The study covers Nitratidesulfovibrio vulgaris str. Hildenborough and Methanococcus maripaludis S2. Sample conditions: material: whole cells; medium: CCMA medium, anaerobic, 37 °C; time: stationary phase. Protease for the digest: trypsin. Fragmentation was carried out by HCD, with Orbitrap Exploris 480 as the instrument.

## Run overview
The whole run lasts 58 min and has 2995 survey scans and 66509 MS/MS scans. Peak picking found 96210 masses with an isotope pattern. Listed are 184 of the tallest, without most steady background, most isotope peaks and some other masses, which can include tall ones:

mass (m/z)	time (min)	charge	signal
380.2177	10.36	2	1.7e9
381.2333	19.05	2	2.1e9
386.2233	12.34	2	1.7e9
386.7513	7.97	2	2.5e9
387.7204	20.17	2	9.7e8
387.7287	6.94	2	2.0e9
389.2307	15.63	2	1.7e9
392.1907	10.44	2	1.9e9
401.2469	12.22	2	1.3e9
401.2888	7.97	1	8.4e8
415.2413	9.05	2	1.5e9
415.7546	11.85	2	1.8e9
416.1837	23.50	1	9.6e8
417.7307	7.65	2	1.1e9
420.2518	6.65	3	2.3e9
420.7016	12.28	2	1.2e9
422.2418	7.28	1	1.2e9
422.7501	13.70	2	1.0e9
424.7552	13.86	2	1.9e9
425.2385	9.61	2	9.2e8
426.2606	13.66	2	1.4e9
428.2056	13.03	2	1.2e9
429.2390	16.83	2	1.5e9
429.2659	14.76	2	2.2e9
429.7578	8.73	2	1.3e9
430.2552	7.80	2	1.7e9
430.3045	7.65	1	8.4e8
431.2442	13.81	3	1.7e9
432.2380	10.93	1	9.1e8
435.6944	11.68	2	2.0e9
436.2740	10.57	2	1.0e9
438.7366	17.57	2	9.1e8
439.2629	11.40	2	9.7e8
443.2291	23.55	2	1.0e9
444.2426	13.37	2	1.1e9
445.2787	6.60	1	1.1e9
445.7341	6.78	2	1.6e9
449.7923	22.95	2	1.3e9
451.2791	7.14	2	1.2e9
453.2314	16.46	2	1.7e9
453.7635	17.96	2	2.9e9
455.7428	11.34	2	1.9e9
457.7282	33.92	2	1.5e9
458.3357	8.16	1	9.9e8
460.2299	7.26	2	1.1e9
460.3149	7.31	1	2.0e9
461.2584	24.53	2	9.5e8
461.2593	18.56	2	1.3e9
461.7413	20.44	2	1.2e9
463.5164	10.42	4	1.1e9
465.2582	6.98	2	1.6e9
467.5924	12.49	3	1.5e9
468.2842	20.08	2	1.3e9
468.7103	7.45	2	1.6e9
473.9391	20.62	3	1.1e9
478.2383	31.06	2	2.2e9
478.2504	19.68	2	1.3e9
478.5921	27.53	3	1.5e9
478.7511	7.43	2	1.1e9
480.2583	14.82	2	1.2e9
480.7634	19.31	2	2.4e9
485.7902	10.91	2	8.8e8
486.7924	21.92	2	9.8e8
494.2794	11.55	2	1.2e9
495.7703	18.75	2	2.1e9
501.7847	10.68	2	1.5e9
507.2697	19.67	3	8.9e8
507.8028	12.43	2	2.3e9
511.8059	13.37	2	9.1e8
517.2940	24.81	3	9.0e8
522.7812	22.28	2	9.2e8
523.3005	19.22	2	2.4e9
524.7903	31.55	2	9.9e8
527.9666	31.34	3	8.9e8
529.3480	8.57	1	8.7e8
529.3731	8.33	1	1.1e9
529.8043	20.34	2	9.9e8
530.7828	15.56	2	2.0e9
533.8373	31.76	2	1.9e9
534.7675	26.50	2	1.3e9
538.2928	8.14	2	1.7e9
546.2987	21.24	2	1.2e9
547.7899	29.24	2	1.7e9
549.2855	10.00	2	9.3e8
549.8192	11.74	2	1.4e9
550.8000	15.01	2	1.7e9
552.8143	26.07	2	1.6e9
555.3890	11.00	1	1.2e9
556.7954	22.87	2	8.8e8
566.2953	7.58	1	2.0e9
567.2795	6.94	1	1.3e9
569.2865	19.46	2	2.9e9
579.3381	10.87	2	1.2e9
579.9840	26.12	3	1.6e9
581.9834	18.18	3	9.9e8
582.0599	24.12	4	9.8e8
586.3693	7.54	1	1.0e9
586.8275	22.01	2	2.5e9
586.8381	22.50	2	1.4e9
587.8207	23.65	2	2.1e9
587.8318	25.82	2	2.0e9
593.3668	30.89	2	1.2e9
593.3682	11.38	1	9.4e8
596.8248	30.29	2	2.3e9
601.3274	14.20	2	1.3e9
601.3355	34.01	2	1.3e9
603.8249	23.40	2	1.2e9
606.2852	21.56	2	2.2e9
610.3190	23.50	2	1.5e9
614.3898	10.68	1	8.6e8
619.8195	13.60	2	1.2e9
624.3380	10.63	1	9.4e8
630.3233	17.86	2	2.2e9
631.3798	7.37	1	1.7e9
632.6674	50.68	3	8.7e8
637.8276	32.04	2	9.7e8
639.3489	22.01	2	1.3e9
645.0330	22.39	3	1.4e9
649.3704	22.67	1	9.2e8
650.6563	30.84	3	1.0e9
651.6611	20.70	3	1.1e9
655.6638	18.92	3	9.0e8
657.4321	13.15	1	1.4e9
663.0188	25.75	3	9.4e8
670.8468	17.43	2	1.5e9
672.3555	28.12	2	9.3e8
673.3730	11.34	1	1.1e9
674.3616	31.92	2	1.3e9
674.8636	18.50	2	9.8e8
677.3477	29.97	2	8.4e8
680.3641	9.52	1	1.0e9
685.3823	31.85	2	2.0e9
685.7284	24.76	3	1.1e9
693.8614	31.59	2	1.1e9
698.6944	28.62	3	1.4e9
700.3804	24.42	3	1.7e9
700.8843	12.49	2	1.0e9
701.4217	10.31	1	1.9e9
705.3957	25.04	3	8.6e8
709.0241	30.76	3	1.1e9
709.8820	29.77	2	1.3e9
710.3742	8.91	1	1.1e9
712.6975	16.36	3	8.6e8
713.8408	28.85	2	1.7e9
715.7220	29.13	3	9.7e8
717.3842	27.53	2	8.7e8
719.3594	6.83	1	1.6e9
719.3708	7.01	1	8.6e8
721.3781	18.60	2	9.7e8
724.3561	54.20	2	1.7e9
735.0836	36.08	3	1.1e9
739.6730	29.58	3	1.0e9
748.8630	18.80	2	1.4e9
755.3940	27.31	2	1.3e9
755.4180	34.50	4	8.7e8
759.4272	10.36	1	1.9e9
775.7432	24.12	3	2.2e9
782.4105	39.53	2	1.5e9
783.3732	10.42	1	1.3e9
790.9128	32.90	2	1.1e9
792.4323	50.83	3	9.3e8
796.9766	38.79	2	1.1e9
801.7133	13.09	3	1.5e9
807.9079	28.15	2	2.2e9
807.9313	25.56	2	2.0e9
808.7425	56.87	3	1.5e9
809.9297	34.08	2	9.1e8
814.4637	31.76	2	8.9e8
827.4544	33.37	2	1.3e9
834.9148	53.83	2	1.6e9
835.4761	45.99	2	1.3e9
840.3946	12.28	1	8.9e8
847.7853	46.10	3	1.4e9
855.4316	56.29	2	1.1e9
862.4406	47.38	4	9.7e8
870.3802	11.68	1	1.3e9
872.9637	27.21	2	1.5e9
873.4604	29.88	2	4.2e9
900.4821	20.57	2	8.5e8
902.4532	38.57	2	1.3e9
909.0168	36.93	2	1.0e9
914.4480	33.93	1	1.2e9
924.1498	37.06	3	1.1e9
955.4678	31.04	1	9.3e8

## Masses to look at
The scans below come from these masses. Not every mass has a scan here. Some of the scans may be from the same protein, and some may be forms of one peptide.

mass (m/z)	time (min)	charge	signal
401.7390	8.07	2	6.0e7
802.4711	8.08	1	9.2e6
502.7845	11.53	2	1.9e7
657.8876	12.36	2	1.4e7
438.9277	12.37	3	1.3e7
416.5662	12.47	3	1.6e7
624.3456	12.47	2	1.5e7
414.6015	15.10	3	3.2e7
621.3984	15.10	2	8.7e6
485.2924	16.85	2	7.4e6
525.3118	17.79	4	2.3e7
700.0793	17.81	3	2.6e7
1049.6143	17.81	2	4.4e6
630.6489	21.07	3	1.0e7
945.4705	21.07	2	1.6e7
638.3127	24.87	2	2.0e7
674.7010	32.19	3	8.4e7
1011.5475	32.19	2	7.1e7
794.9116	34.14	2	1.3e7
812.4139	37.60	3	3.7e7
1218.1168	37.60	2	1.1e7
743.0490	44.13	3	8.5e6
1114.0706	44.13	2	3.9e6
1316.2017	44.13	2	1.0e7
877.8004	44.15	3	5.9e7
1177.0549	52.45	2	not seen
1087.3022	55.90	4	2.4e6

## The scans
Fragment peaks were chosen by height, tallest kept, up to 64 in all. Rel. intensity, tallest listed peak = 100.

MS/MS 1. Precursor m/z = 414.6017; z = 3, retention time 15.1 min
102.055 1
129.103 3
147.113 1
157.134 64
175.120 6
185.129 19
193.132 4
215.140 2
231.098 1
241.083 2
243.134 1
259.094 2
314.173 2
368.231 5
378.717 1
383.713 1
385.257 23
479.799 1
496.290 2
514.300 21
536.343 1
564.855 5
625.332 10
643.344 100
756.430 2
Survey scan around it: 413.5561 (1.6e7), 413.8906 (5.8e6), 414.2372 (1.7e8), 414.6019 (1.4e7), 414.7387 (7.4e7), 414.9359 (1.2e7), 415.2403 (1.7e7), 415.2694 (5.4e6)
Matched peaks: imm E at 102.055; y1-H2O at 129.103; y1 at 147.113; y8(2+) at 479.799; y9(2+) at 536.343; y10(2+) at 564.855
Rank 1: IGIKEDKIVVK (0.90)
Probable co-eluting peptide: AIEEPLR (2+), giving y1 at 175.120; b2 at 185.129; b3 at 314.173; y3 at 385.257; y4 at 514.300; y5 at 643.344; y6 at 756.430

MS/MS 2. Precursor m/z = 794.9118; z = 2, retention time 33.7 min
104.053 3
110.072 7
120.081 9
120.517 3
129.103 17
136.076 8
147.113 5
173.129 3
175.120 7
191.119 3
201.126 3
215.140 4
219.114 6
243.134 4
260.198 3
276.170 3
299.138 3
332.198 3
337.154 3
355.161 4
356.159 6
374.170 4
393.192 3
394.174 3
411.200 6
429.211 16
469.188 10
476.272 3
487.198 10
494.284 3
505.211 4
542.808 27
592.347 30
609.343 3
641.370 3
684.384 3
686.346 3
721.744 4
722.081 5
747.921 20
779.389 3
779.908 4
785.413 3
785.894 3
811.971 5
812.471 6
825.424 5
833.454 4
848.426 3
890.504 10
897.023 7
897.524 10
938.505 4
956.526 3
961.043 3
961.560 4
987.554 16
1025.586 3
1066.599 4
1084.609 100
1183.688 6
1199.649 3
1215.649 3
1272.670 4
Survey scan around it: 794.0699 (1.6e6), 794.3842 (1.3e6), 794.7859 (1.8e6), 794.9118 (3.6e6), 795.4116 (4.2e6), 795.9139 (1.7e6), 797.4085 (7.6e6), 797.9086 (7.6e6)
Matched peaks: imm M at 104.053; imm F at 120.081; y1-H2O at 129.103; y1 at 147.113; internal LS-CO at 173.129; internal LS at 201.126; internal EL-CO at 215.140; internal EL at 243.134; y2 at 260.198; b4-H2O at 299.138; b5-H2O at 356.159; b5 at 374.170; y4 at 476.272; b6-H2O at 487.198; y9(2+) at 494.284; b6 at 505.211; y10(2+) at 542.808; internal PPGPFL at 609.343; y8 at 890.504; y9 at 987.554; y10-H2O at 1066.599; y10 at 1084.609; y11 at 1215.649; y12 at 1272.670
Rank 1: AGSTGMPPGPFLSELK (0.99)

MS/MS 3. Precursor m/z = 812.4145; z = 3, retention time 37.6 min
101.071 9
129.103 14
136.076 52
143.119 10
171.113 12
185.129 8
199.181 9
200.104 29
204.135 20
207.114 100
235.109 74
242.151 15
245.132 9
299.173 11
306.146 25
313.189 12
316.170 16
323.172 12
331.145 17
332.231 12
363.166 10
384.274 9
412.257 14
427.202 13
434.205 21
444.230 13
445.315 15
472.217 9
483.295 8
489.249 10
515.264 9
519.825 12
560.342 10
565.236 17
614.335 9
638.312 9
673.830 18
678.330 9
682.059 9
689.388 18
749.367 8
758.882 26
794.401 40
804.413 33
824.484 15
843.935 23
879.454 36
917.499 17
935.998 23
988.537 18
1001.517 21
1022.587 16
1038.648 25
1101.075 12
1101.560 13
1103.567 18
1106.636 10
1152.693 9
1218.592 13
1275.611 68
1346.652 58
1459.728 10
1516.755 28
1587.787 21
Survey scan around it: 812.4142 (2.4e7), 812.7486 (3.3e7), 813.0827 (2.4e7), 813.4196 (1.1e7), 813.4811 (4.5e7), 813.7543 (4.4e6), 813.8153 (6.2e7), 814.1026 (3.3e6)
Matched peaks: imm Q at 101.071; y1-H2O at 129.103; imm Y at 136.076; internal AV-CO at 143.119; internal AV at 171.113; internal IA at 185.129; internal AQ at 200.104; y2 at 204.135; a2 at 207.114; b2 at 235.109; internal AVA at 242.151; internal MI at 245.132; internal AVAG at 299.173; b3 at 306.146; internal AGLA at 313.189; internal MIA at 316.170; internal AQM at 331.145; y3 at 332.231; internal YAQ at 363.166; b4 at 434.205; internal AQMI at 444.230; y4 at 445.315; y5 at 560.342; y12(2+) at 638.312; y13(2+) at 673.830; b6 at 678.330; y6 at 689.388; b7 at 749.367; y15(2+) at 758.882; y16(2+) at 794.401; y7 at 804.413; y17(2+) at 843.935; y18(2+) at 879.454; y8 at 917.499; y19(2+) at 935.998; y9 at 988.537; y20(2+) at 1001.517; y22(2+) at 1101.075; y10 at 1103.567; y11 at 1218.592; y12 at 1275.611; y13 at 1346.652; y14 at 1459.728; y15 at 1516.755; y16 at 1587.787
Rank 1: AYAQMIAVAGLAGDDALDEDLKGK (0.99)

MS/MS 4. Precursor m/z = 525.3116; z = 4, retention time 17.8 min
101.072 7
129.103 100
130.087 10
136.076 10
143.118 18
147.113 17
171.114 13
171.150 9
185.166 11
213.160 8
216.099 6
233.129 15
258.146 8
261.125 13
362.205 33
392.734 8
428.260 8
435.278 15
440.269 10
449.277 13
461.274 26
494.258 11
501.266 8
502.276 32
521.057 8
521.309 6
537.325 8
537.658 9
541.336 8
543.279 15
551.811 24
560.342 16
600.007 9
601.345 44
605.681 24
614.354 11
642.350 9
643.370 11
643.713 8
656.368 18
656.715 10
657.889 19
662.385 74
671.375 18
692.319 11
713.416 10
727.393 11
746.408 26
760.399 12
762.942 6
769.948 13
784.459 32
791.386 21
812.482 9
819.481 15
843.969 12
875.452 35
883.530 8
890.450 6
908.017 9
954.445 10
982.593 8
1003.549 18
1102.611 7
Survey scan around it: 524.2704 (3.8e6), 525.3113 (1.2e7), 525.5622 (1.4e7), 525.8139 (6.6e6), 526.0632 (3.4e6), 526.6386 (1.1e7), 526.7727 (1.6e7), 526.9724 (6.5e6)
Matched peaks: imm Q at 101.072; y1-H2O at 129.103; y1-NH3 at 130.087; a2 at 143.118; y1 at 147.113; b2 at 171.114; internal IV-CO at 185.166; internal IV at 213.160; internal SQ at 216.099; y2-NH3 at 258.146; y3 at 362.205; b7(2+) at 392.734; b8-H2O(2+) at 440.269; b8(2+) at 449.277; y4 at 461.274; internal KEDK at 501.266; y9(2+) at 502.276; p-NH3(4+) at 521.057; p-NH3(4+) iso1 at 521.309; b5 at 541.336; y10(2+) at 551.811; y5 at 560.342; y11(2+) at 601.345; y16(3+) at 605.681; y17(3+) at 643.370; b6 at 656.368; y12(2+) at 657.889; y18(3+) at 662.385; y6-H2O at 671.375; y13-NH3(2+) at 713.416; y7 at 746.408; b14(2+) at 769.948; b7 at 784.459; b15(2+) at 819.481; y15(2+) at 843.969; y8 at 875.452; y16(2+) at 908.017; y9 at 1003.549; y10 at 1102.611
Rank 1: IGIKEDKIVVKEGEVVSQK (0.99)

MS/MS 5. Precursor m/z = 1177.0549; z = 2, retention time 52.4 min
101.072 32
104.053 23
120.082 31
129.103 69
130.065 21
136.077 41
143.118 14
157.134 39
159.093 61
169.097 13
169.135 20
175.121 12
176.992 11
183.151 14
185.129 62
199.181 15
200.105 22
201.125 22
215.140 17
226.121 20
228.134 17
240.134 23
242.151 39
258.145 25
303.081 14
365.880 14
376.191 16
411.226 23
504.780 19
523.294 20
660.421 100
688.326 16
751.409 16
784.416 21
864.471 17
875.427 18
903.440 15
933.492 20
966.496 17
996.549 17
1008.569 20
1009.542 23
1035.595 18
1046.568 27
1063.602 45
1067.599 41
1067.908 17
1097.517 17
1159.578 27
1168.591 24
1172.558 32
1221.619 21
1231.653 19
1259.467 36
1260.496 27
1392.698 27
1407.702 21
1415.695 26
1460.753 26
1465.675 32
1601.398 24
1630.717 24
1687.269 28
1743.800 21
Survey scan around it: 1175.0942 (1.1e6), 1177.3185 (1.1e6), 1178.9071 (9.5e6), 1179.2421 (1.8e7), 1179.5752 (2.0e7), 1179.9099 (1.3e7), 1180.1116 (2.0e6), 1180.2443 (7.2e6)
Matched peaks: none made
Rank 1: unknown

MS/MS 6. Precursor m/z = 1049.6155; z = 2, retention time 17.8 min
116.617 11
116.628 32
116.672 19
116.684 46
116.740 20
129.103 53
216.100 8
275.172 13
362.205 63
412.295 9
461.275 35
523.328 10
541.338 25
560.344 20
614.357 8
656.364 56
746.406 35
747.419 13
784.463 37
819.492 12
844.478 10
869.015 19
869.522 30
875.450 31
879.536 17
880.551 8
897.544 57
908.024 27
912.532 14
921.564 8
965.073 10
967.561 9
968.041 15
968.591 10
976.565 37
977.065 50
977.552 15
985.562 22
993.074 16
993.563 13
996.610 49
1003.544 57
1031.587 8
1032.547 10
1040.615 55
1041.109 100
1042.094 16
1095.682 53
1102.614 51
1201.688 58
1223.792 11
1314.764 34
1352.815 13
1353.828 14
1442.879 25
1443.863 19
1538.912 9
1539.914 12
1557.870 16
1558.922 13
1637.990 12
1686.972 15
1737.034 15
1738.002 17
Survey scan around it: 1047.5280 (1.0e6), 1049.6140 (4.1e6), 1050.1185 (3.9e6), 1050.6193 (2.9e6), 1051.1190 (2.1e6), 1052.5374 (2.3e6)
The same neutral mass as scan 4, at another charge and at about the same time. Shared peaks include scan 4's y3, y4, y5, y7, y8, y9, y10 and y16(2+).
Matched peaks: y1-H2O at 129.103; internal SQ at 216.100; y2 at 275.172; y3 at 362.205; b4 at 412.295; y4 at 461.275; b5-H2O at 523.328; b5 at 541.338; y5 at 560.344; b6 at 656.364; y7 at 746.406; b7 at 784.463; b15(2+) at 819.492; b16(2+) at 869.015; b16(2+) iso1 at 869.522; y8 at 875.450; b8-H2O at 879.536; b8 at 897.544; y16(2+) at 908.024; b17(2+) at 912.532; b18-H2O(2+) at 967.561; b18-NH3(2+) at 968.041; b18(2+) at 976.565; b18(2+) iso1 at 977.065; y18(2+) at 993.074; b9 at 996.610; y9 at 1003.544; p-H2O(2+) at 1040.615; p-NH3(2+) at 1041.109; b10 at 1095.682; y10 at 1102.614; y11 at 1201.688; b11 at 1223.792; y12 at 1314.764; b12 at 1352.815; b12 iso1 at 1353.828; y13 at 1442.879; y14 at 1557.870; b16 at 1737.034
Rank 1: IGIKEDKIVVKEGEVVSQK (0.99)

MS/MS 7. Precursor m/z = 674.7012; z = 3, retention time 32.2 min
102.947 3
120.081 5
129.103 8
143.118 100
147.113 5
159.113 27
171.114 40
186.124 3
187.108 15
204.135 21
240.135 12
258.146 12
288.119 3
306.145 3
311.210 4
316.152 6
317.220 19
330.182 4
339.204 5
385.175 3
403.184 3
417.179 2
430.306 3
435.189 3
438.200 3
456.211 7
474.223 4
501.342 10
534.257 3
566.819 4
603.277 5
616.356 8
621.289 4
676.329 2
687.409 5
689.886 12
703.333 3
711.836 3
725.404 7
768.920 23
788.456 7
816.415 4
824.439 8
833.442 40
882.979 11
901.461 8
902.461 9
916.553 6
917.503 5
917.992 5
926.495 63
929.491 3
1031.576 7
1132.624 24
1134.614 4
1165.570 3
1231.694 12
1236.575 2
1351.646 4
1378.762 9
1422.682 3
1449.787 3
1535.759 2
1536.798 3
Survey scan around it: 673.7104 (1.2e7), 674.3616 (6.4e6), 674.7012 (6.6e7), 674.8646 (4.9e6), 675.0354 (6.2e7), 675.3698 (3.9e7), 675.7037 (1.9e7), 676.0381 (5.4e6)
Matched peaks: imm F at 120.081; y1-H2O at 129.103; a2 at 143.118; y1 at 147.113; y3(2+) at 159.113; b2 at 171.114; y2-H2O at 186.124; y2-NH3 at 187.108; y2 at 204.135; b3-H2O at 240.135; b3 at 258.146; internal ESA at 288.119; internal SAF at 306.145; internal SVE at 316.152; y3 at 317.220; b4-H2O at 339.204; internal SVES at 403.184; y4 at 430.306; internal ESAF at 435.189; y5 at 501.342; y11(2+) at 566.819; y7 at 687.409; y13(2+) at 689.886; y14(2+) at 725.404; y15(2+) at 768.920; y8 at 788.456; y16-H2O(2+) at 824.439; y16(2+) at 833.442; y17(2+) at 882.979; b18-NH3(2+) at 901.461; y9 at 916.553; y18(2+) at 926.495; b19-H2O(2+) at 929.491; y10 at 1031.576; y11 at 1132.624; y12 at 1231.694; y13 at 1378.762; y14 at 1449.787
Rank 1: AVSVESAFVTDKTADAILGK (0.99)

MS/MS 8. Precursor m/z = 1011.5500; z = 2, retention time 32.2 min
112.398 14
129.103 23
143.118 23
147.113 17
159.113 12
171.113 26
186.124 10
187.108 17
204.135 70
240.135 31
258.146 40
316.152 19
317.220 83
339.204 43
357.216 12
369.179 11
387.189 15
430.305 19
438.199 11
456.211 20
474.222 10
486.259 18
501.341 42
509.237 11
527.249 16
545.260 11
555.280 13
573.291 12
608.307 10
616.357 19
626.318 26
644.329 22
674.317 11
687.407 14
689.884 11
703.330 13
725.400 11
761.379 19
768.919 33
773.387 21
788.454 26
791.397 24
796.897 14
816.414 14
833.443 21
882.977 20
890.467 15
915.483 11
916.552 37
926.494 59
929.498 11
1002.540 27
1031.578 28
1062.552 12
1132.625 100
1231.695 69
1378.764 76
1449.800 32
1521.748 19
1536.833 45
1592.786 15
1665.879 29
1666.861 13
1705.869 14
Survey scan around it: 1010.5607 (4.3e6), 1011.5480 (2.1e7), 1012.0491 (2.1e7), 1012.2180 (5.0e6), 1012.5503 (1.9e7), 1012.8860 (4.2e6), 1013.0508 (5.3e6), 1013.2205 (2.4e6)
The same neutral mass as scan 7, in a different charge state and at about the same time. Recurring here: that scan's y13, y13(2+), y14, y14(2+), y15(2+), y16(2+), y17(2+) and y18(2+).
Matched peaks: y1-H2O at 129.103; a2 at 143.118; y1 at 147.113; b2 at 171.113; y2-H2O at 186.124; y2-NH3 at 187.108; y2 at 204.135; b3-H2O at 240.135; b3 at 258.146; internal SVE at 316.152; y3 at 317.220; b4-H2O at 339.204; b4 at 357.216; internal VESA at 387.189; y4 at 430.305; b5 at 486.259; y5 at 501.341; b6-H2O at 555.280; b6 at 573.291; b7-H2O at 626.318; b7 at 644.329; y7 at 687.407; y13(2+) at 689.884; y14(2+) at 725.400; b15(2+) at 761.379; y15(2+) at 768.919; b8-H2O at 773.387; y8 at 788.454; b8 at 791.397; b16(2+) at 796.897; y16(2+) at 833.443; y17(2+) at 882.977; b9 at 890.467; y9 at 916.552; y18(2+) at 926.494; p-H2O(2+) at 1002.540; y10 at 1031.578; y11 at 1132.625; y12 at 1231.695; y13 at 1378.764; y14 at 1449.800; b15 at 1521.748; y15 at 1536.833; b16 at 1592.786; y16 at 1665.879; b17 at 1705.869
Rank 1: AVSVESAFVTDKTADAILGK (0.99)

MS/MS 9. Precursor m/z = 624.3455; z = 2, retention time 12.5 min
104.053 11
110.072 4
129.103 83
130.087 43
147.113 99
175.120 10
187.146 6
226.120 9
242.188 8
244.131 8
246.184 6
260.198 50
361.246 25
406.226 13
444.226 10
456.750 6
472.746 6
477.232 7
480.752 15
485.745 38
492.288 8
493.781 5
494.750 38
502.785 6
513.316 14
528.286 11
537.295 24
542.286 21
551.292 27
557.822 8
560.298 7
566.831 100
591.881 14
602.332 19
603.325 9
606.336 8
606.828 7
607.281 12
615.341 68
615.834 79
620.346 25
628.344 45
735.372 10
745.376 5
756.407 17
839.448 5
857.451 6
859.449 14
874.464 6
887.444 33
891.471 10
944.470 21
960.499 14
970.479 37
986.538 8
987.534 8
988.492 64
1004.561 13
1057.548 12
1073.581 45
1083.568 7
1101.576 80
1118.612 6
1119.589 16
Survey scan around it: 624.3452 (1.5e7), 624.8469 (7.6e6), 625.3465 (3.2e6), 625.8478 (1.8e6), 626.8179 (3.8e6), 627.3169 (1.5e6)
Matched peaks: imm M at 104.053; y1-H2O at 129.103; y1-NH3 at 130.087; y1 at 147.113; b2-H2O at 226.120; y2-H2O at 242.188; b2 at 244.131; y2 at 260.198; y3 at 361.246; b7(2+) at 444.226; b8-H2O(2+) at 485.745; y4 at 492.288; y8-H2O(2+) at 493.781; b8(2+) at 494.750; y8(2+) at 502.785; b4 at 513.316; b9-H2O(2+) at 542.286; b9(2+) at 551.292; y9-H2O(2+) at 557.822; y9(2+) at 566.831; y5-H2O at 602.332; y5-NH3 at 603.325; p-H2O(2+) at 615.341; p-NH3(2+) at 615.834; y5 at 620.346; b5 at 628.344; y6 at 735.372; b6 at 756.407; a7 at 859.449; b7 at 887.444; y7 at 891.471; a8 at 960.499; b8-H2O at 970.479; y8-NH3 at 987.534; b8 at 988.492; y8 at 1004.561; a9 at 1073.581; b9-H2O at 1083.568; b9 at 1101.576
Rank 1: DKIRDQMTLK (0.99)

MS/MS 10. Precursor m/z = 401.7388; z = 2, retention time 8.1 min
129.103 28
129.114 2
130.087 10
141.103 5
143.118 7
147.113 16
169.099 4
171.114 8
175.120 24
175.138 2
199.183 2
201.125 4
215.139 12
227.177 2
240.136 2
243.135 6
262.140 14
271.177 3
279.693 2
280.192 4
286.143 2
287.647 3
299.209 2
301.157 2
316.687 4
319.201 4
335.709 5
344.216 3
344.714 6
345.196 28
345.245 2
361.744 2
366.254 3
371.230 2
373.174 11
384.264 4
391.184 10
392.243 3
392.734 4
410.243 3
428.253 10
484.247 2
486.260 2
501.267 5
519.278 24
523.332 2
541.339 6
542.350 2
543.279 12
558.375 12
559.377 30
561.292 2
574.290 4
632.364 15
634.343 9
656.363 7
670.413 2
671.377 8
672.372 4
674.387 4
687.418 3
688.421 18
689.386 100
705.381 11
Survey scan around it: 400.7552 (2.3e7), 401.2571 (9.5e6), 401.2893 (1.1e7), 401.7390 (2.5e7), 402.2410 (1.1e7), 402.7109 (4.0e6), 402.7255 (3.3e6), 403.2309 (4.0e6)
Against scan 1, this peptide measures about 439.32 Da lighter. Shared peaks include scan 1's y1. Shifted by that mass, divided by the ion's charge: scan 1's y9(2+) to 316.687 (y5(2+) here), y10(2+) to 345.196 (y6(2+) here).
Matched peaks: y1-H2O at 129.103; y1-NH3 at 130.087; a2 at 143.118; y1 at 147.113; b2 at 171.114; y2 at 262.140; internal GIK at 299.209; y5(2+) at 316.687; y6(2+) at 345.196; internal IKE at 371.230; y3-H2O at 373.174; y3 at 391.184; p-H2O(2+) at 392.734; internal GIKE at 428.253; internal IKED at 486.260; y4-H2O at 501.267; y4 at 519.278; b5-H2O at 523.332; b5 at 541.339; y5 at 632.364; b6 at 656.363; y6-H2O at 671.377; y6 at 689.386
Rank 1: IGIKEDK (0.99)

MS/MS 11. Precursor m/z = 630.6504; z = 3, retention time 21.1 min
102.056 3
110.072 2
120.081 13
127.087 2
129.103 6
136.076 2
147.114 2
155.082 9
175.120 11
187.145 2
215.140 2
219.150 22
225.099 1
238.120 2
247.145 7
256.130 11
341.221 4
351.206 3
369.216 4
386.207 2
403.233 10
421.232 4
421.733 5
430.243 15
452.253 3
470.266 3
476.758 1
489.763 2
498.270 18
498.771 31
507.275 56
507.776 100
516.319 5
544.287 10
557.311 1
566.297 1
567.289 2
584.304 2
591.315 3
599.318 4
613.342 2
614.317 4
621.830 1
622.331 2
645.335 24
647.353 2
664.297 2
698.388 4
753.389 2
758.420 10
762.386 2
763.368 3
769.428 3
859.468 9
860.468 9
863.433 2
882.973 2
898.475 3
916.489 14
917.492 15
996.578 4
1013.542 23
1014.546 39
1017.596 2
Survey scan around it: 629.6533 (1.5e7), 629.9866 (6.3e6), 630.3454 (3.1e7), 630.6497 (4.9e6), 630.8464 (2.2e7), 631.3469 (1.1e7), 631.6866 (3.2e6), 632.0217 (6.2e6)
Matched peaks: imm E at 102.056; imm F at 120.081; y1-H2O at 129.103; y1 at 147.114; y5 at 591.315; b5 at 599.318; b6 at 698.388; y7 at 762.386; b14(2+) at 763.368; b7 at 769.428; y8 at 863.433; b8 at 898.475
Rank 1: RAIEEVAEETGNPEFAK (0.90)
Probable co-eluting peptide: FVPGTLTNPSAR (2+), giving y1 at 175.120; b2 at 247.145; y4 at 430.243; y5 at 544.287; y6 at 645.335; y7 at 758.420; y8 at 859.468; y9 at 916.489; y10 at 1013.542

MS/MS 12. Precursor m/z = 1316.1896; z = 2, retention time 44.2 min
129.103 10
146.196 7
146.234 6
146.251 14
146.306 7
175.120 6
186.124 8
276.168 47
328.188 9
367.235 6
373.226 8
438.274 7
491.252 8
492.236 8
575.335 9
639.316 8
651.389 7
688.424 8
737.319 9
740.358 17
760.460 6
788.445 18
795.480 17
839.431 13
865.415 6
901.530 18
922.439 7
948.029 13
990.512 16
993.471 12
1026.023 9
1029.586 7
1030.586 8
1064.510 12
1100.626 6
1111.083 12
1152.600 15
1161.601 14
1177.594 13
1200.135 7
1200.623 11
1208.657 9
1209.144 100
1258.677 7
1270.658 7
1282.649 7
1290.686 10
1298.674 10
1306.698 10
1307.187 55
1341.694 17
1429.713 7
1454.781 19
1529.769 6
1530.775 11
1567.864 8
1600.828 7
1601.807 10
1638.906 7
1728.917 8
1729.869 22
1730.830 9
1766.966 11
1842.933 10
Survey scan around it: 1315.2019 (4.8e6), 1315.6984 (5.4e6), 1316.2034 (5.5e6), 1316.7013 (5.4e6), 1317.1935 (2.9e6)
Matched peaks: y1-H2O at 129.103; b3 at 328.188; internal PFK at 373.226; b4 at 491.252; b6 at 737.319; y6 at 795.480; b7 at 865.415; b8 at 922.439; y17(2+) at 948.029; b9 at 993.471; b10 at 1064.510; y20(2+) at 1152.600; b21(2+) at 1161.601; b11 at 1177.594; y10 at 1270.658; b12 at 1290.686; p-H2O(2+) at 1307.187; y11 at 1341.694; y12 at 1454.781; y13 at 1567.864; y14 at 1638.906; y16 at 1766.966
Rank 1: LVDYMDKGAAIIATEMNPFKLYK (0.99)
Probable co-eluting peptide: NVPVGLAHIQATFNNTIVTFTDTR (2+), giving y1 at 175.120; y2 at 276.168; y5 at 639.316; b7 at 651.389; y6 at 740.358; b8 at 788.445; y7 at 839.431; b9 at 901.530; b10 at 1029.586; b11 at 1100.626; y13 at 1529.769

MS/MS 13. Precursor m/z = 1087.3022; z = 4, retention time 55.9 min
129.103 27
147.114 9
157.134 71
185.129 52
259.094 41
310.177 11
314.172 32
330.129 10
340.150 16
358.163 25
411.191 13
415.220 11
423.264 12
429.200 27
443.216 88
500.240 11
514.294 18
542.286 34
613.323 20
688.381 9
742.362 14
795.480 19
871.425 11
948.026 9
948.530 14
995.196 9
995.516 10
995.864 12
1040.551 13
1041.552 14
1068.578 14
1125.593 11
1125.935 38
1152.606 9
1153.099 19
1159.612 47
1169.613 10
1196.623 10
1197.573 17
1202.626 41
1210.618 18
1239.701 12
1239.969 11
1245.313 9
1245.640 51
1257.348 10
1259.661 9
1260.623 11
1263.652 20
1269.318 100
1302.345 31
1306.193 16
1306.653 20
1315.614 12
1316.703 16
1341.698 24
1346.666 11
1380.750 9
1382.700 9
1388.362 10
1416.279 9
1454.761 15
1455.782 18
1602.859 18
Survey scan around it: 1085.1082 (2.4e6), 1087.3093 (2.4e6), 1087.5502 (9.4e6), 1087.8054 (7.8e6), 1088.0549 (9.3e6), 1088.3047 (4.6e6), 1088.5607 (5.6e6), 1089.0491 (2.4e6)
Against scan 12, this peptide measures about 1714.82 Da heavier. Shared peaks include that scan's y6, y11, y12, y17(2+) and y20(2+).
Matched peaks: y1-H2O at 129.103; y1 at 147.114; a2 at 157.134; b2 at 185.129; y2 at 310.177; b3 at 314.172; internal AEE at 330.129; internal EEV-H2O at 340.150; internal EEV at 358.163; a4 at 415.220; y3 at 423.264; internal EEVA at 429.200; b4 at 443.216; a5 at 514.294; b5 at 542.286; b6 at 613.323; b7 at 742.362; y6 at 795.480; b8 at 871.425; y17(2+) at 948.026; y17(2+) iso1 at 948.530; y8 at 1040.551; y8 iso1 at 1041.552; y28(3+) at 1068.578; y30(3+) at 1125.593; y30(3+) iso1 at 1125.935; y20(2+) at 1152.606; y20(2+) iso1 at 1153.099; y9 at 1169.613; y33(3+) at 1245.313; y22(2+) at 1259.661; y11 at 1341.698; y12 at 1454.761
Rank 1: AIEEVAEETGNPEFAKLVDYMDKGAAIIATEMNPFKLYK (0.90)

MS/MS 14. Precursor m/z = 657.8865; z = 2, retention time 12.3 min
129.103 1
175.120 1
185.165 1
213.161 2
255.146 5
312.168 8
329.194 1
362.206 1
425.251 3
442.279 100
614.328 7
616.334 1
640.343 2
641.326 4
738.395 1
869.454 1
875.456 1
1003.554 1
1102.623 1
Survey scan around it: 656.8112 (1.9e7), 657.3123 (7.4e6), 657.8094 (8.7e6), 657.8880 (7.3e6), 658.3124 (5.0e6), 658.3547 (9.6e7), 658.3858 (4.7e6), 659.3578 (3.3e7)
Compared with scan 6, the neutral mass is about 783.46 Da lighter. Recurring here: that scan's y3, y8, y9 and y10.
Matched peaks: y1-H2O at 129.103; a2 at 185.165; b2 at 213.161; y3 at 362.206; y8 at 875.456; y9 at 1003.554; y10 at 1102.623
Rank 1: IVVKEGEVVSQK (0.90)

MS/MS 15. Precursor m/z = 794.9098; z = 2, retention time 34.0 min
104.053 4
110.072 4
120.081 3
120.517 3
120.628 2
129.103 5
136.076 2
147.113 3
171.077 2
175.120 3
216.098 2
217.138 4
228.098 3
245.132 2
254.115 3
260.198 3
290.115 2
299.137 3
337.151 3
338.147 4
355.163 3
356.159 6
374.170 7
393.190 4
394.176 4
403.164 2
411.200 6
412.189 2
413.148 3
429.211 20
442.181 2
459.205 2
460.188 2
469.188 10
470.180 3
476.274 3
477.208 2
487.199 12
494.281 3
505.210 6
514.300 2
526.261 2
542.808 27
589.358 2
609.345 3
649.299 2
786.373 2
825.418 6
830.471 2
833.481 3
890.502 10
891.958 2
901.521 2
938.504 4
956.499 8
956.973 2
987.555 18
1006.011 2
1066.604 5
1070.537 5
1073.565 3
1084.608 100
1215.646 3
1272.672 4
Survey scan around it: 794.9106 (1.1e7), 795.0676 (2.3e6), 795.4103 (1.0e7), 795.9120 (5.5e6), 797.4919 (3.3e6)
Same precursor as scan 2 and at about the same time. Shared peaks include scan 2's y4, y8, y9, y9(2+), y10, y10(2+), y11 and y12.
Matched peaks: imm M at 104.053; imm F at 120.081; y1-H2O at 129.103; y1 at 147.113; b3 at 216.098; y2 at 260.198; b4-H2O at 299.137; b5-H2O at 356.159; b5 at 374.170; y4 at 476.274; b6-H2O at 487.199; y9(2+) at 494.281; b6 at 505.210; y10(2+) at 542.808; y5 at 589.358; internal PPGPFL at 609.345; y7 at 833.481; y8 at 890.502; y9 at 987.555; y10-H2O at 1066.604; y10 at 1084.608; y11 at 1215.646; y12 at 1272.672
Rank 1: AGSTGMPPGPFLSELK (0.99)

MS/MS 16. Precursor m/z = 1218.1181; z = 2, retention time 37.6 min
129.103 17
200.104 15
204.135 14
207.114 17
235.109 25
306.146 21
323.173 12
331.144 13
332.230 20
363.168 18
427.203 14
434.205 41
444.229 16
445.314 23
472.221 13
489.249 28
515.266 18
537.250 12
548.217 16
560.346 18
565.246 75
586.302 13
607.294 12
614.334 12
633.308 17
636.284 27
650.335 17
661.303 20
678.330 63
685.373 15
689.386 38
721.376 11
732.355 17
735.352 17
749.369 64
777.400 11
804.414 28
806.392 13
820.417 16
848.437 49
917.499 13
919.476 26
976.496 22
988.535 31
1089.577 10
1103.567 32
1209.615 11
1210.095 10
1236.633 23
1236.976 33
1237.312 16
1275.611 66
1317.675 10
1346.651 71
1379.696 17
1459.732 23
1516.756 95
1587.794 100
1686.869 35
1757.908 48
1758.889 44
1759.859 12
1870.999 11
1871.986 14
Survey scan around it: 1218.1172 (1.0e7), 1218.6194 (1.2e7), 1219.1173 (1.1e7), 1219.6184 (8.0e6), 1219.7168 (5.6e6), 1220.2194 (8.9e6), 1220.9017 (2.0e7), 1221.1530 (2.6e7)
Same neutral mass as scan 3, at another charge and at about the same time. Recurring here: that scan's y8, y9, y10, y12, y13, y14, y15 and y16.
Matched peaks: y1-H2O at 129.103; internal AQ at 200.104; y2 at 204.135; a2 at 207.114; b2 at 235.109; b3 at 306.146; internal AQM at 331.144; y3 at 332.230; internal YAQ at 363.168; b4 at 434.205; internal AQMI at 444.229; y4 at 445.314; a5 at 537.250; b5-NH3 at 548.217; y5 at 560.346; b5 at 565.246; a6 at 650.335; b6-NH3 at 661.303; b6 at 678.330; y6 at 689.386; a7 at 721.376; b7 at 749.369; y7 at 804.414; b8 at 848.437; y8 at 917.499; b9 at 919.476; b10 at 976.496; y9 at 988.535; b11 at 1089.577; y10 at 1103.567; y12 at 1275.611; y13 at 1346.651; y14 at 1459.732; y15 at 1516.756; y16 at 1587.794; y17 at 1686.869; y18 at 1757.908; y19 at 1870.999
Rank 1: AYAQMIAVAGLAGDDALDEDLKGK (0.99)

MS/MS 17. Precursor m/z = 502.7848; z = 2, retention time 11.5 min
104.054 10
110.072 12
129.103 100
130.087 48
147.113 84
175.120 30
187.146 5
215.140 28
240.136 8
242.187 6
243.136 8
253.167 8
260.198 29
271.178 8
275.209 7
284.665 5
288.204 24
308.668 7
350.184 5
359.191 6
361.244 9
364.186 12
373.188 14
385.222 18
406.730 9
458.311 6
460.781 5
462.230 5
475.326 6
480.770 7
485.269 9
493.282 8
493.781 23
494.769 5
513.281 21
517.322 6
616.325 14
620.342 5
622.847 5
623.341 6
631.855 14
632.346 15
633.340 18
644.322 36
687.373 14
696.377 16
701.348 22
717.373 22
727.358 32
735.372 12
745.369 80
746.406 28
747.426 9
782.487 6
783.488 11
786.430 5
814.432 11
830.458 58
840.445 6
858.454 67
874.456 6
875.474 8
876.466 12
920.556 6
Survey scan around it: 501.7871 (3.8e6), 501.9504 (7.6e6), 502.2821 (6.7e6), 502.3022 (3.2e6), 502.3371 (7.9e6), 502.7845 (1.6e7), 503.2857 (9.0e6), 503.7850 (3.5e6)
Compared with scan 9, this peptide measures about 243.12 Da lighter. Recurring here: scan 9's y1, y2, y3, y5 and y6. Moved by the same mass, divided by the ion's charge: scan 9's b5 to 385.222 (b3 here), b6 to 513.281 (b4 here), b7 to 644.322 (b5 here), b8 to 745.369 (b6 here), b8(2+) to 373.188 (b6(2+) here).
Matched peaks: imm M at 104.054; y1-H2O at 129.103; y1-NH3 at 130.087; y1 at 147.113; internal TL-CO at 187.146; internal TL at 215.140; y2-H2O at 242.187; b2-NH3 at 253.167; y2 at 260.198; y3 at 361.244; b6-H2O(2+) at 364.186; b6(2+) at 373.188; b3 at 385.222; p-H2O(2+) at 493.781; b4 at 513.281; a5 at 616.325; y5 at 620.342; b5 at 644.322; a6 at 717.373; b6-H2O at 727.358; y6 at 735.372; b6 at 745.369; a7 at 830.458; b7-H2O at 840.445; b7 at 858.454; y7-NH3 at 874.456
Rank 1: IRDQMTLK (0.99)

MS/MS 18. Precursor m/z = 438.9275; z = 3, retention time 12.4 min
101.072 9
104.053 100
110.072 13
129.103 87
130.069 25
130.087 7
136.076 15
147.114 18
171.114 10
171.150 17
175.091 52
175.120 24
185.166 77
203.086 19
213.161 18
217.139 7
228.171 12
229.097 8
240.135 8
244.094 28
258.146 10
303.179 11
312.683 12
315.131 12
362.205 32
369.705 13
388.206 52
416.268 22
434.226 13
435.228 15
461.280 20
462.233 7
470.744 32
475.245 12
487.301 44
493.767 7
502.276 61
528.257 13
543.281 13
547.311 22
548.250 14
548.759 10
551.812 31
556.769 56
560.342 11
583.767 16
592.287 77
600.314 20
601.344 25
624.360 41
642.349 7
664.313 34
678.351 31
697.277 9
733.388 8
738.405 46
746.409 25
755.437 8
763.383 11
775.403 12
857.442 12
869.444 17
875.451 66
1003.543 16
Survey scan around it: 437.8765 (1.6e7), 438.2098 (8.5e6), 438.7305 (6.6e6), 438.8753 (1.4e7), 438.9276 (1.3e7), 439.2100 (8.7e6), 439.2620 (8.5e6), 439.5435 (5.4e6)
Same neutral mass as scan 14, in a different charge state and at about the same time. Shared peaks include that scan's b2, y3, y8 and y9.
Matched peaks: imm Q at 101.072; y1-H2O at 129.103; y1-NH3 at 130.087; y1 at 147.114; a2 at 185.166; b2 at 213.161; y2-NH3 at 258.146; y3 at 362.205; b7-NH3(2+) at 369.705; y4 at 461.280; y9-NH3(2+) at 493.767; y9(2+) at 502.276; y10(2+) at 551.812; y5 at 560.342; y11(2+) at 601.344; b7-NH3 at 738.405; y7 at 746.409; b7 at 755.437; y8-H2O at 857.442; y8 at 875.451; y9 at 1003.543
Rank 1: IVVKEGEVVSQK (0.99)
Probable co-eluting peptide: TPMISAEK (2+), giving y4 at 434.226; y5 at 547.311; y6 at 678.351; y7 at 775.403

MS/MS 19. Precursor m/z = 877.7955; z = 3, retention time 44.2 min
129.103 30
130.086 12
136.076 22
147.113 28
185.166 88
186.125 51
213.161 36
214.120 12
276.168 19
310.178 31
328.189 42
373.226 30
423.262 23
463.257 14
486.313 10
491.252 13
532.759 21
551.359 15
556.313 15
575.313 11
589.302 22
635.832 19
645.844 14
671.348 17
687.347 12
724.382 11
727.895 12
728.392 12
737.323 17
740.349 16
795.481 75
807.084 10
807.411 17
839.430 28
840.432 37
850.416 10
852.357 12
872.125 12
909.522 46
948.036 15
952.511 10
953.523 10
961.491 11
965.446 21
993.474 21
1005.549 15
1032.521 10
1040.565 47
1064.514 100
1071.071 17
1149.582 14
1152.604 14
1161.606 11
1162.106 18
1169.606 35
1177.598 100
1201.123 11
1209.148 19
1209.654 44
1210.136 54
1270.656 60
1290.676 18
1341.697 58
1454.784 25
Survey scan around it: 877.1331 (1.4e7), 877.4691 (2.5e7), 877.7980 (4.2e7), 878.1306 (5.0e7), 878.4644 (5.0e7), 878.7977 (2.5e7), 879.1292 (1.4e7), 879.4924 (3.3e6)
The same neutral mass as scan 12, at another charge and at about the same time. The peaks in common include scan 12's b12, b21(2+), y6, y10, y11, y12, y17(2+) and y20(2+).
Matched peaks: y1-H2O at 129.103; y1-NH3 at 130.086; imm Y at 136.076; y1 at 147.113; a2 at 185.166; internal KG at 186.125; b2 at 213.161; y2 at 310.178; b3 at 328.189; internal PFK at 373.226; y3 at 423.262; a4 at 463.257; internal PFKL at 486.313; b4 at 491.252; b10(2+) at 532.759; y4 at 551.359; b11(2+) at 589.302; y10(2+) at 635.832; b12(2+) at 645.844; y11(2+) at 671.348; y12(2+) at 727.895; y12(2+) iso1 at 728.392; b6 at 737.323; y6 at 795.481; p-NH3(3+) at 872.125; y7 at 909.522; y17(2+) at 948.036; b9 at 993.474; y18(2+) at 1005.549; y8 at 1040.565; b10 at 1064.514; y19(2+) at 1071.071; y20(2+) at 1152.604; b21(2+) at 1161.606; b21(2+) iso1 at 1162.106; y9 at 1169.606; b11 at 1177.598; y21-H2O(2+) at 1201.123; y10 at 1270.656; b12 at 1290.676; y11 at 1341.697; y12 at 1454.784
Rank 1: LVDYMDKGAAIIATEMNPFKLYK (0.99)

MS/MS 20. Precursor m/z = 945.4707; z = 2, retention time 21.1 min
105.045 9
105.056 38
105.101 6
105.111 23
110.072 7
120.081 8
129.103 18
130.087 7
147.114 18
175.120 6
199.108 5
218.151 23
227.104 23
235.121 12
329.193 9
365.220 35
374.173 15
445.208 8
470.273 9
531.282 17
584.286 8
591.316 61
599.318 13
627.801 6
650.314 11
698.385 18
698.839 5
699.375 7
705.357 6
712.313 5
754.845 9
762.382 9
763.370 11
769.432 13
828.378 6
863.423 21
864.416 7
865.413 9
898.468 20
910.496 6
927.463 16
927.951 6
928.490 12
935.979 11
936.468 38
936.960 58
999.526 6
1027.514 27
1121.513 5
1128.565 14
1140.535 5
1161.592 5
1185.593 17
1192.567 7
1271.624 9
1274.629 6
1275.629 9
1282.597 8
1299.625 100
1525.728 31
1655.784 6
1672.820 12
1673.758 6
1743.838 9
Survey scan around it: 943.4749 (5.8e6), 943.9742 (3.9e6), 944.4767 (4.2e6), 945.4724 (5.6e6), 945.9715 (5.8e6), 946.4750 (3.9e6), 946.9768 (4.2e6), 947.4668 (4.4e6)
Same neutral mass as scan 11, at another charge and at about the same time. The peaks in common include that scan's b6, b7, b8, b14(2+), y1, y5, y7 and y8.
Matched peaks: imm F at 120.081; y1-H2O at 129.103; y1-NH3 at 130.087; y1 at 147.114; internal PE-CO at 199.108; y2 at 218.151; internal PE at 227.104; y3 at 365.220; internal PEF at 374.173; internal PEFA at 445.208; b4 at 470.273; b11-H2O(2+) at 584.286; y5 at 591.316; b5 at 599.318; b12(2+) at 650.314; b6 at 698.385; b13(2+) at 698.839; y6 at 705.357; b14-NH3(2+) at 754.845; y7 at 762.382; b14(2+) at 763.370; b7 at 769.432; b15-NH3(2+) at 828.378; y8 at 863.423; b8 at 898.468; p-H2O(2+) at 936.468; p-NH3(2+) at 936.960; b9 at 1027.514; y10 at 1121.513; b10 at 1128.565; b11 at 1185.593; y11 at 1192.567; a12 at 1271.624; b12-NH3 at 1282.597; b12 at 1299.625; b14 at 1525.728; b15-NH3 at 1655.784; b15 at 1672.820; b16 at 1743.838
Rank 1: RAIEEVAEETGNPEFAK (0.99)

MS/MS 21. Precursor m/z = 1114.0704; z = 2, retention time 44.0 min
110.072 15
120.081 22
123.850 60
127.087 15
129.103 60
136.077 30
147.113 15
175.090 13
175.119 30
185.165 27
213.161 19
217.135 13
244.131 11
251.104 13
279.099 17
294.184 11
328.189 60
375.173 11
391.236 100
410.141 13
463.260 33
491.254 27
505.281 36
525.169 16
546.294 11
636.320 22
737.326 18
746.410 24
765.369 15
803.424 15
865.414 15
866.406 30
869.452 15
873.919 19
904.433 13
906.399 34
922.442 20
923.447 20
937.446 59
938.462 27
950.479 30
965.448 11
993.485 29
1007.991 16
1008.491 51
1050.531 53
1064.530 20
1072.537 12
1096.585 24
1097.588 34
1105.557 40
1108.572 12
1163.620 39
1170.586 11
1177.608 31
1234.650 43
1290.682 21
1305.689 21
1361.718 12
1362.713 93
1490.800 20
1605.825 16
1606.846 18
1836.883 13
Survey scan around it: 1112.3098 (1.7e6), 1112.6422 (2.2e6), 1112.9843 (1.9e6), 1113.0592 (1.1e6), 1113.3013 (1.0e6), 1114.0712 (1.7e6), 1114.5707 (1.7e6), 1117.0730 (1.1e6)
Against scan 12, the neutral mass is about 404.24 Da lighter. The peaks in common include scan 12's b3, b4, b6, b7, b8, b9, b11 and b12. Shifted by that mass: that scan's y6 to 391.236 (y3 here), y10 to 866.406 (y7 here), y11 to 937.446 (y8 here), y12 to 1050.531 (y9 here), y13 to 1163.620 (y10 here).
Matched peaks: imm F at 120.081; y1-H2O at 129.103; imm Y at 136.077; y1 at 147.113; a2 at 185.165; b2 at 213.161; internal DK at 244.131; internal DY-CO at 251.104; internal DY at 279.099; y2 at 294.184; b3 at 328.189; internal MDK at 375.173; y3 at 391.236; internal DYM at 410.141; a4 at 463.260; b4 at 491.254; y4 at 505.281; internal DYMD at 525.169; y5 at 636.320; b6 at 737.326; y6 at 765.369; y15(2+) at 803.424; b7 at 865.414; y7 at 866.406; b8-H2O at 904.433; b8 at 922.442; b8 iso1 at 923.447; y8 at 937.446; y17(2+) at 950.479; b9 at 993.485; y18(2+) at 1007.991; y9 at 1050.531; p-NH3(2+) at 1105.557; y10 at 1163.620; b11 at 1177.608; y11 at 1234.650; b12 at 1290.682; y12 at 1305.689; b13 at 1361.718; y13 at 1362.713; y14 at 1490.800; y15 at 1605.825; b17 at 1836.883
Rank 1: LVDYMDKGAAIIATEMNPFK (0.99)

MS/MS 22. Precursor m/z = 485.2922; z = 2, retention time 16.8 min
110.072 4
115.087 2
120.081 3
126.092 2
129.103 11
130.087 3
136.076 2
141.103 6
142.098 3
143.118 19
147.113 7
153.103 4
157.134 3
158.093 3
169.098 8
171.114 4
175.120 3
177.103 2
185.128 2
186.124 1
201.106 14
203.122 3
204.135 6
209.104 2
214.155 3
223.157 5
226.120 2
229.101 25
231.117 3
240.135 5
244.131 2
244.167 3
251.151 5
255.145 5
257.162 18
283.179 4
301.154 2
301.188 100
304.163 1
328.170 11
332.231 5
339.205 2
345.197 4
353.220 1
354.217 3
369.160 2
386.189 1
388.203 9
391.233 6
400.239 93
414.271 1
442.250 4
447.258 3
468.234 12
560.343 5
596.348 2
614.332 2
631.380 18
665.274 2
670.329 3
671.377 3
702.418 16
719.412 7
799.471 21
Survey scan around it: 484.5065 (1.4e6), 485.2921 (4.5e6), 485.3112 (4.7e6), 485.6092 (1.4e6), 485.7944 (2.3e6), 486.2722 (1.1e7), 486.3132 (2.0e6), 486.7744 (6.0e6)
Matched peaks: y1-H2O at 129.103; y1-NH3 at 130.087; a2 at 143.118; y1 at 147.113; b2-H2O at 153.103; b2 at 171.114; y2-H2O at 186.124; y2 at 204.135; internal PAA at 240.135; internal DKG at 301.154; y3 at 332.231; b4 at 339.205; internal IPAA at 353.220; y8-H2O(2+) at 391.233; y8(2+) at 400.239; y4 at 447.258; y5 at 560.343; y6 at 631.380; y7 at 702.418; y8 at 799.471
Rank 1: GIPAAIDKGK (0.99)

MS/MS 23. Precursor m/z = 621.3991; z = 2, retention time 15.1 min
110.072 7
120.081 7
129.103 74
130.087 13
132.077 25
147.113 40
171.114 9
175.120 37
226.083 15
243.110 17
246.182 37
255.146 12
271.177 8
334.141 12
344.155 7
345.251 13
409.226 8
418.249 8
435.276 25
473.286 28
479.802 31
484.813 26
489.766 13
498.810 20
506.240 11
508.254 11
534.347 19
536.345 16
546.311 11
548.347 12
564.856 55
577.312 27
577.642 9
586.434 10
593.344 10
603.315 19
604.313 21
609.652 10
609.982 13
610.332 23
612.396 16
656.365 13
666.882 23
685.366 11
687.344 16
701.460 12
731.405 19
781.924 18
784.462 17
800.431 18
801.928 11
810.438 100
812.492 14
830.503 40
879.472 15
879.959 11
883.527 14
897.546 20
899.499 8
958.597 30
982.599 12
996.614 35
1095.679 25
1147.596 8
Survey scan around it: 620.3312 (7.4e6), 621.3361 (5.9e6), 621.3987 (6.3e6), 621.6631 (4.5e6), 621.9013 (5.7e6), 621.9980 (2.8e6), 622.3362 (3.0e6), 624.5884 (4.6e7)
Same neutral mass as scan 1, in a different charge state and at about the same time. Recurring here: that scan's y1, y8(2+), y9(2+) and y10(2+).
Matched peaks: y1-H2O at 129.103; y1-NH3 at 130.087; y1 at 147.113; b2 at 171.114; y2 at 246.182; y3 at 345.251; y8(2+) at 479.802; b9(2+) at 498.810; y9(2+) at 536.345; b10(2+) at 548.347; y10(2+) at 564.856; y5 at 586.434; p-H2O(2+) at 612.396; b6 at 656.365; y6 at 701.460; b7 at 784.462; y7-H2O at 812.492; y7 at 830.503; b8 at 897.546; y8 at 958.597; b9 at 996.614; b10 at 1095.679
Rank 1: IGIKEDKIVVK (0.99)
Probable co-eluting peptide: SQQVIGVDGSPR (2+), giving y1 at 175.120; b3 at 344.155; y7 at 687.344; y8 at 800.431; y9 at 899.499

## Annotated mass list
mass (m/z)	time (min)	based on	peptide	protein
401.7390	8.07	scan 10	IGIKEDK	rpl10
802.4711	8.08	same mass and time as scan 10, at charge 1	IGIKEDK	rpl10
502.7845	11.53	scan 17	IRDQMTLK	rpl10
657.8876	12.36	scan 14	IVVKEGEVVSQK	rpl10
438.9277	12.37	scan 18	IVVKEGEVVSQK	rpl10
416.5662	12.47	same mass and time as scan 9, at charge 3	DKIRDQMTLK	rpl10
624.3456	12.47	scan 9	DKIRDQMTLK	rpl10
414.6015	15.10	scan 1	IGIKEDKIVVK	rpl10
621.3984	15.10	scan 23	IGIKEDKIVVK	rpl10
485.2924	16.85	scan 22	GIPAAIDKGK	rpl10
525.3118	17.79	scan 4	IGIKEDKIVVKEGEVVSQK	rpl10
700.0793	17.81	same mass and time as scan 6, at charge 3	IGIKEDKIVVKEGEVVSQK	rpl10
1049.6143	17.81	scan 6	IGIKEDKIVVKEGEVVSQK	rpl10
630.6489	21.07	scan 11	RAIEEVAEETGNPEFAK	rpl10
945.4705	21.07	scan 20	RAIEEVAEETGNPEFAK	rpl10
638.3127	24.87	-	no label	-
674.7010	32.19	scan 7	AVSVESAFVTDKTADAILGK	rpl10
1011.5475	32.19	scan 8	AVSVESAFVTDKTADAILGK	rpl10
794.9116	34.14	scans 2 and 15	AGSTGMPPGPFLSELK	rpl10
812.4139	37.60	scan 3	AYAQMIAVAGLAGDDALDEDLKGK	rpl10
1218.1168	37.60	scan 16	AYAQMIAVAGLAGDDALDEDLKGK	rpl10
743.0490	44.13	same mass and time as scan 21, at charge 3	LVDYMDKGAAIIATEMNPFK	rpl10
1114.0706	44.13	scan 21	LVDYMDKGAAIIATEMNPFK	rpl10
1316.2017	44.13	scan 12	LVDYMDKGAAIIATEMNPFKLYK	rpl10
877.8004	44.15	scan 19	LVDYMDKGAAIIATEMNPFKLYK	rpl10
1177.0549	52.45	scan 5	no label	-
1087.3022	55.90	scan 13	AIEEVAEETGNPEFAKLVDYMDKGAAIIATEMNPFKLYK	rpl10

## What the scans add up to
- Scans 1, 2, 3, 4, 6, 7, 8, 9, 10, 11, 12, 13, 14, 15, 16, 17, 18, 19, 20, 21, 22 and 23: 14 peptides of Large ribosomal subunit protein uL10 (rpl10, Q6M0L1, Methanococcus maripaludis). These scans cover residues 49-58, 67-106, 131-146, 149-177 and 257-300 of its 335 residues.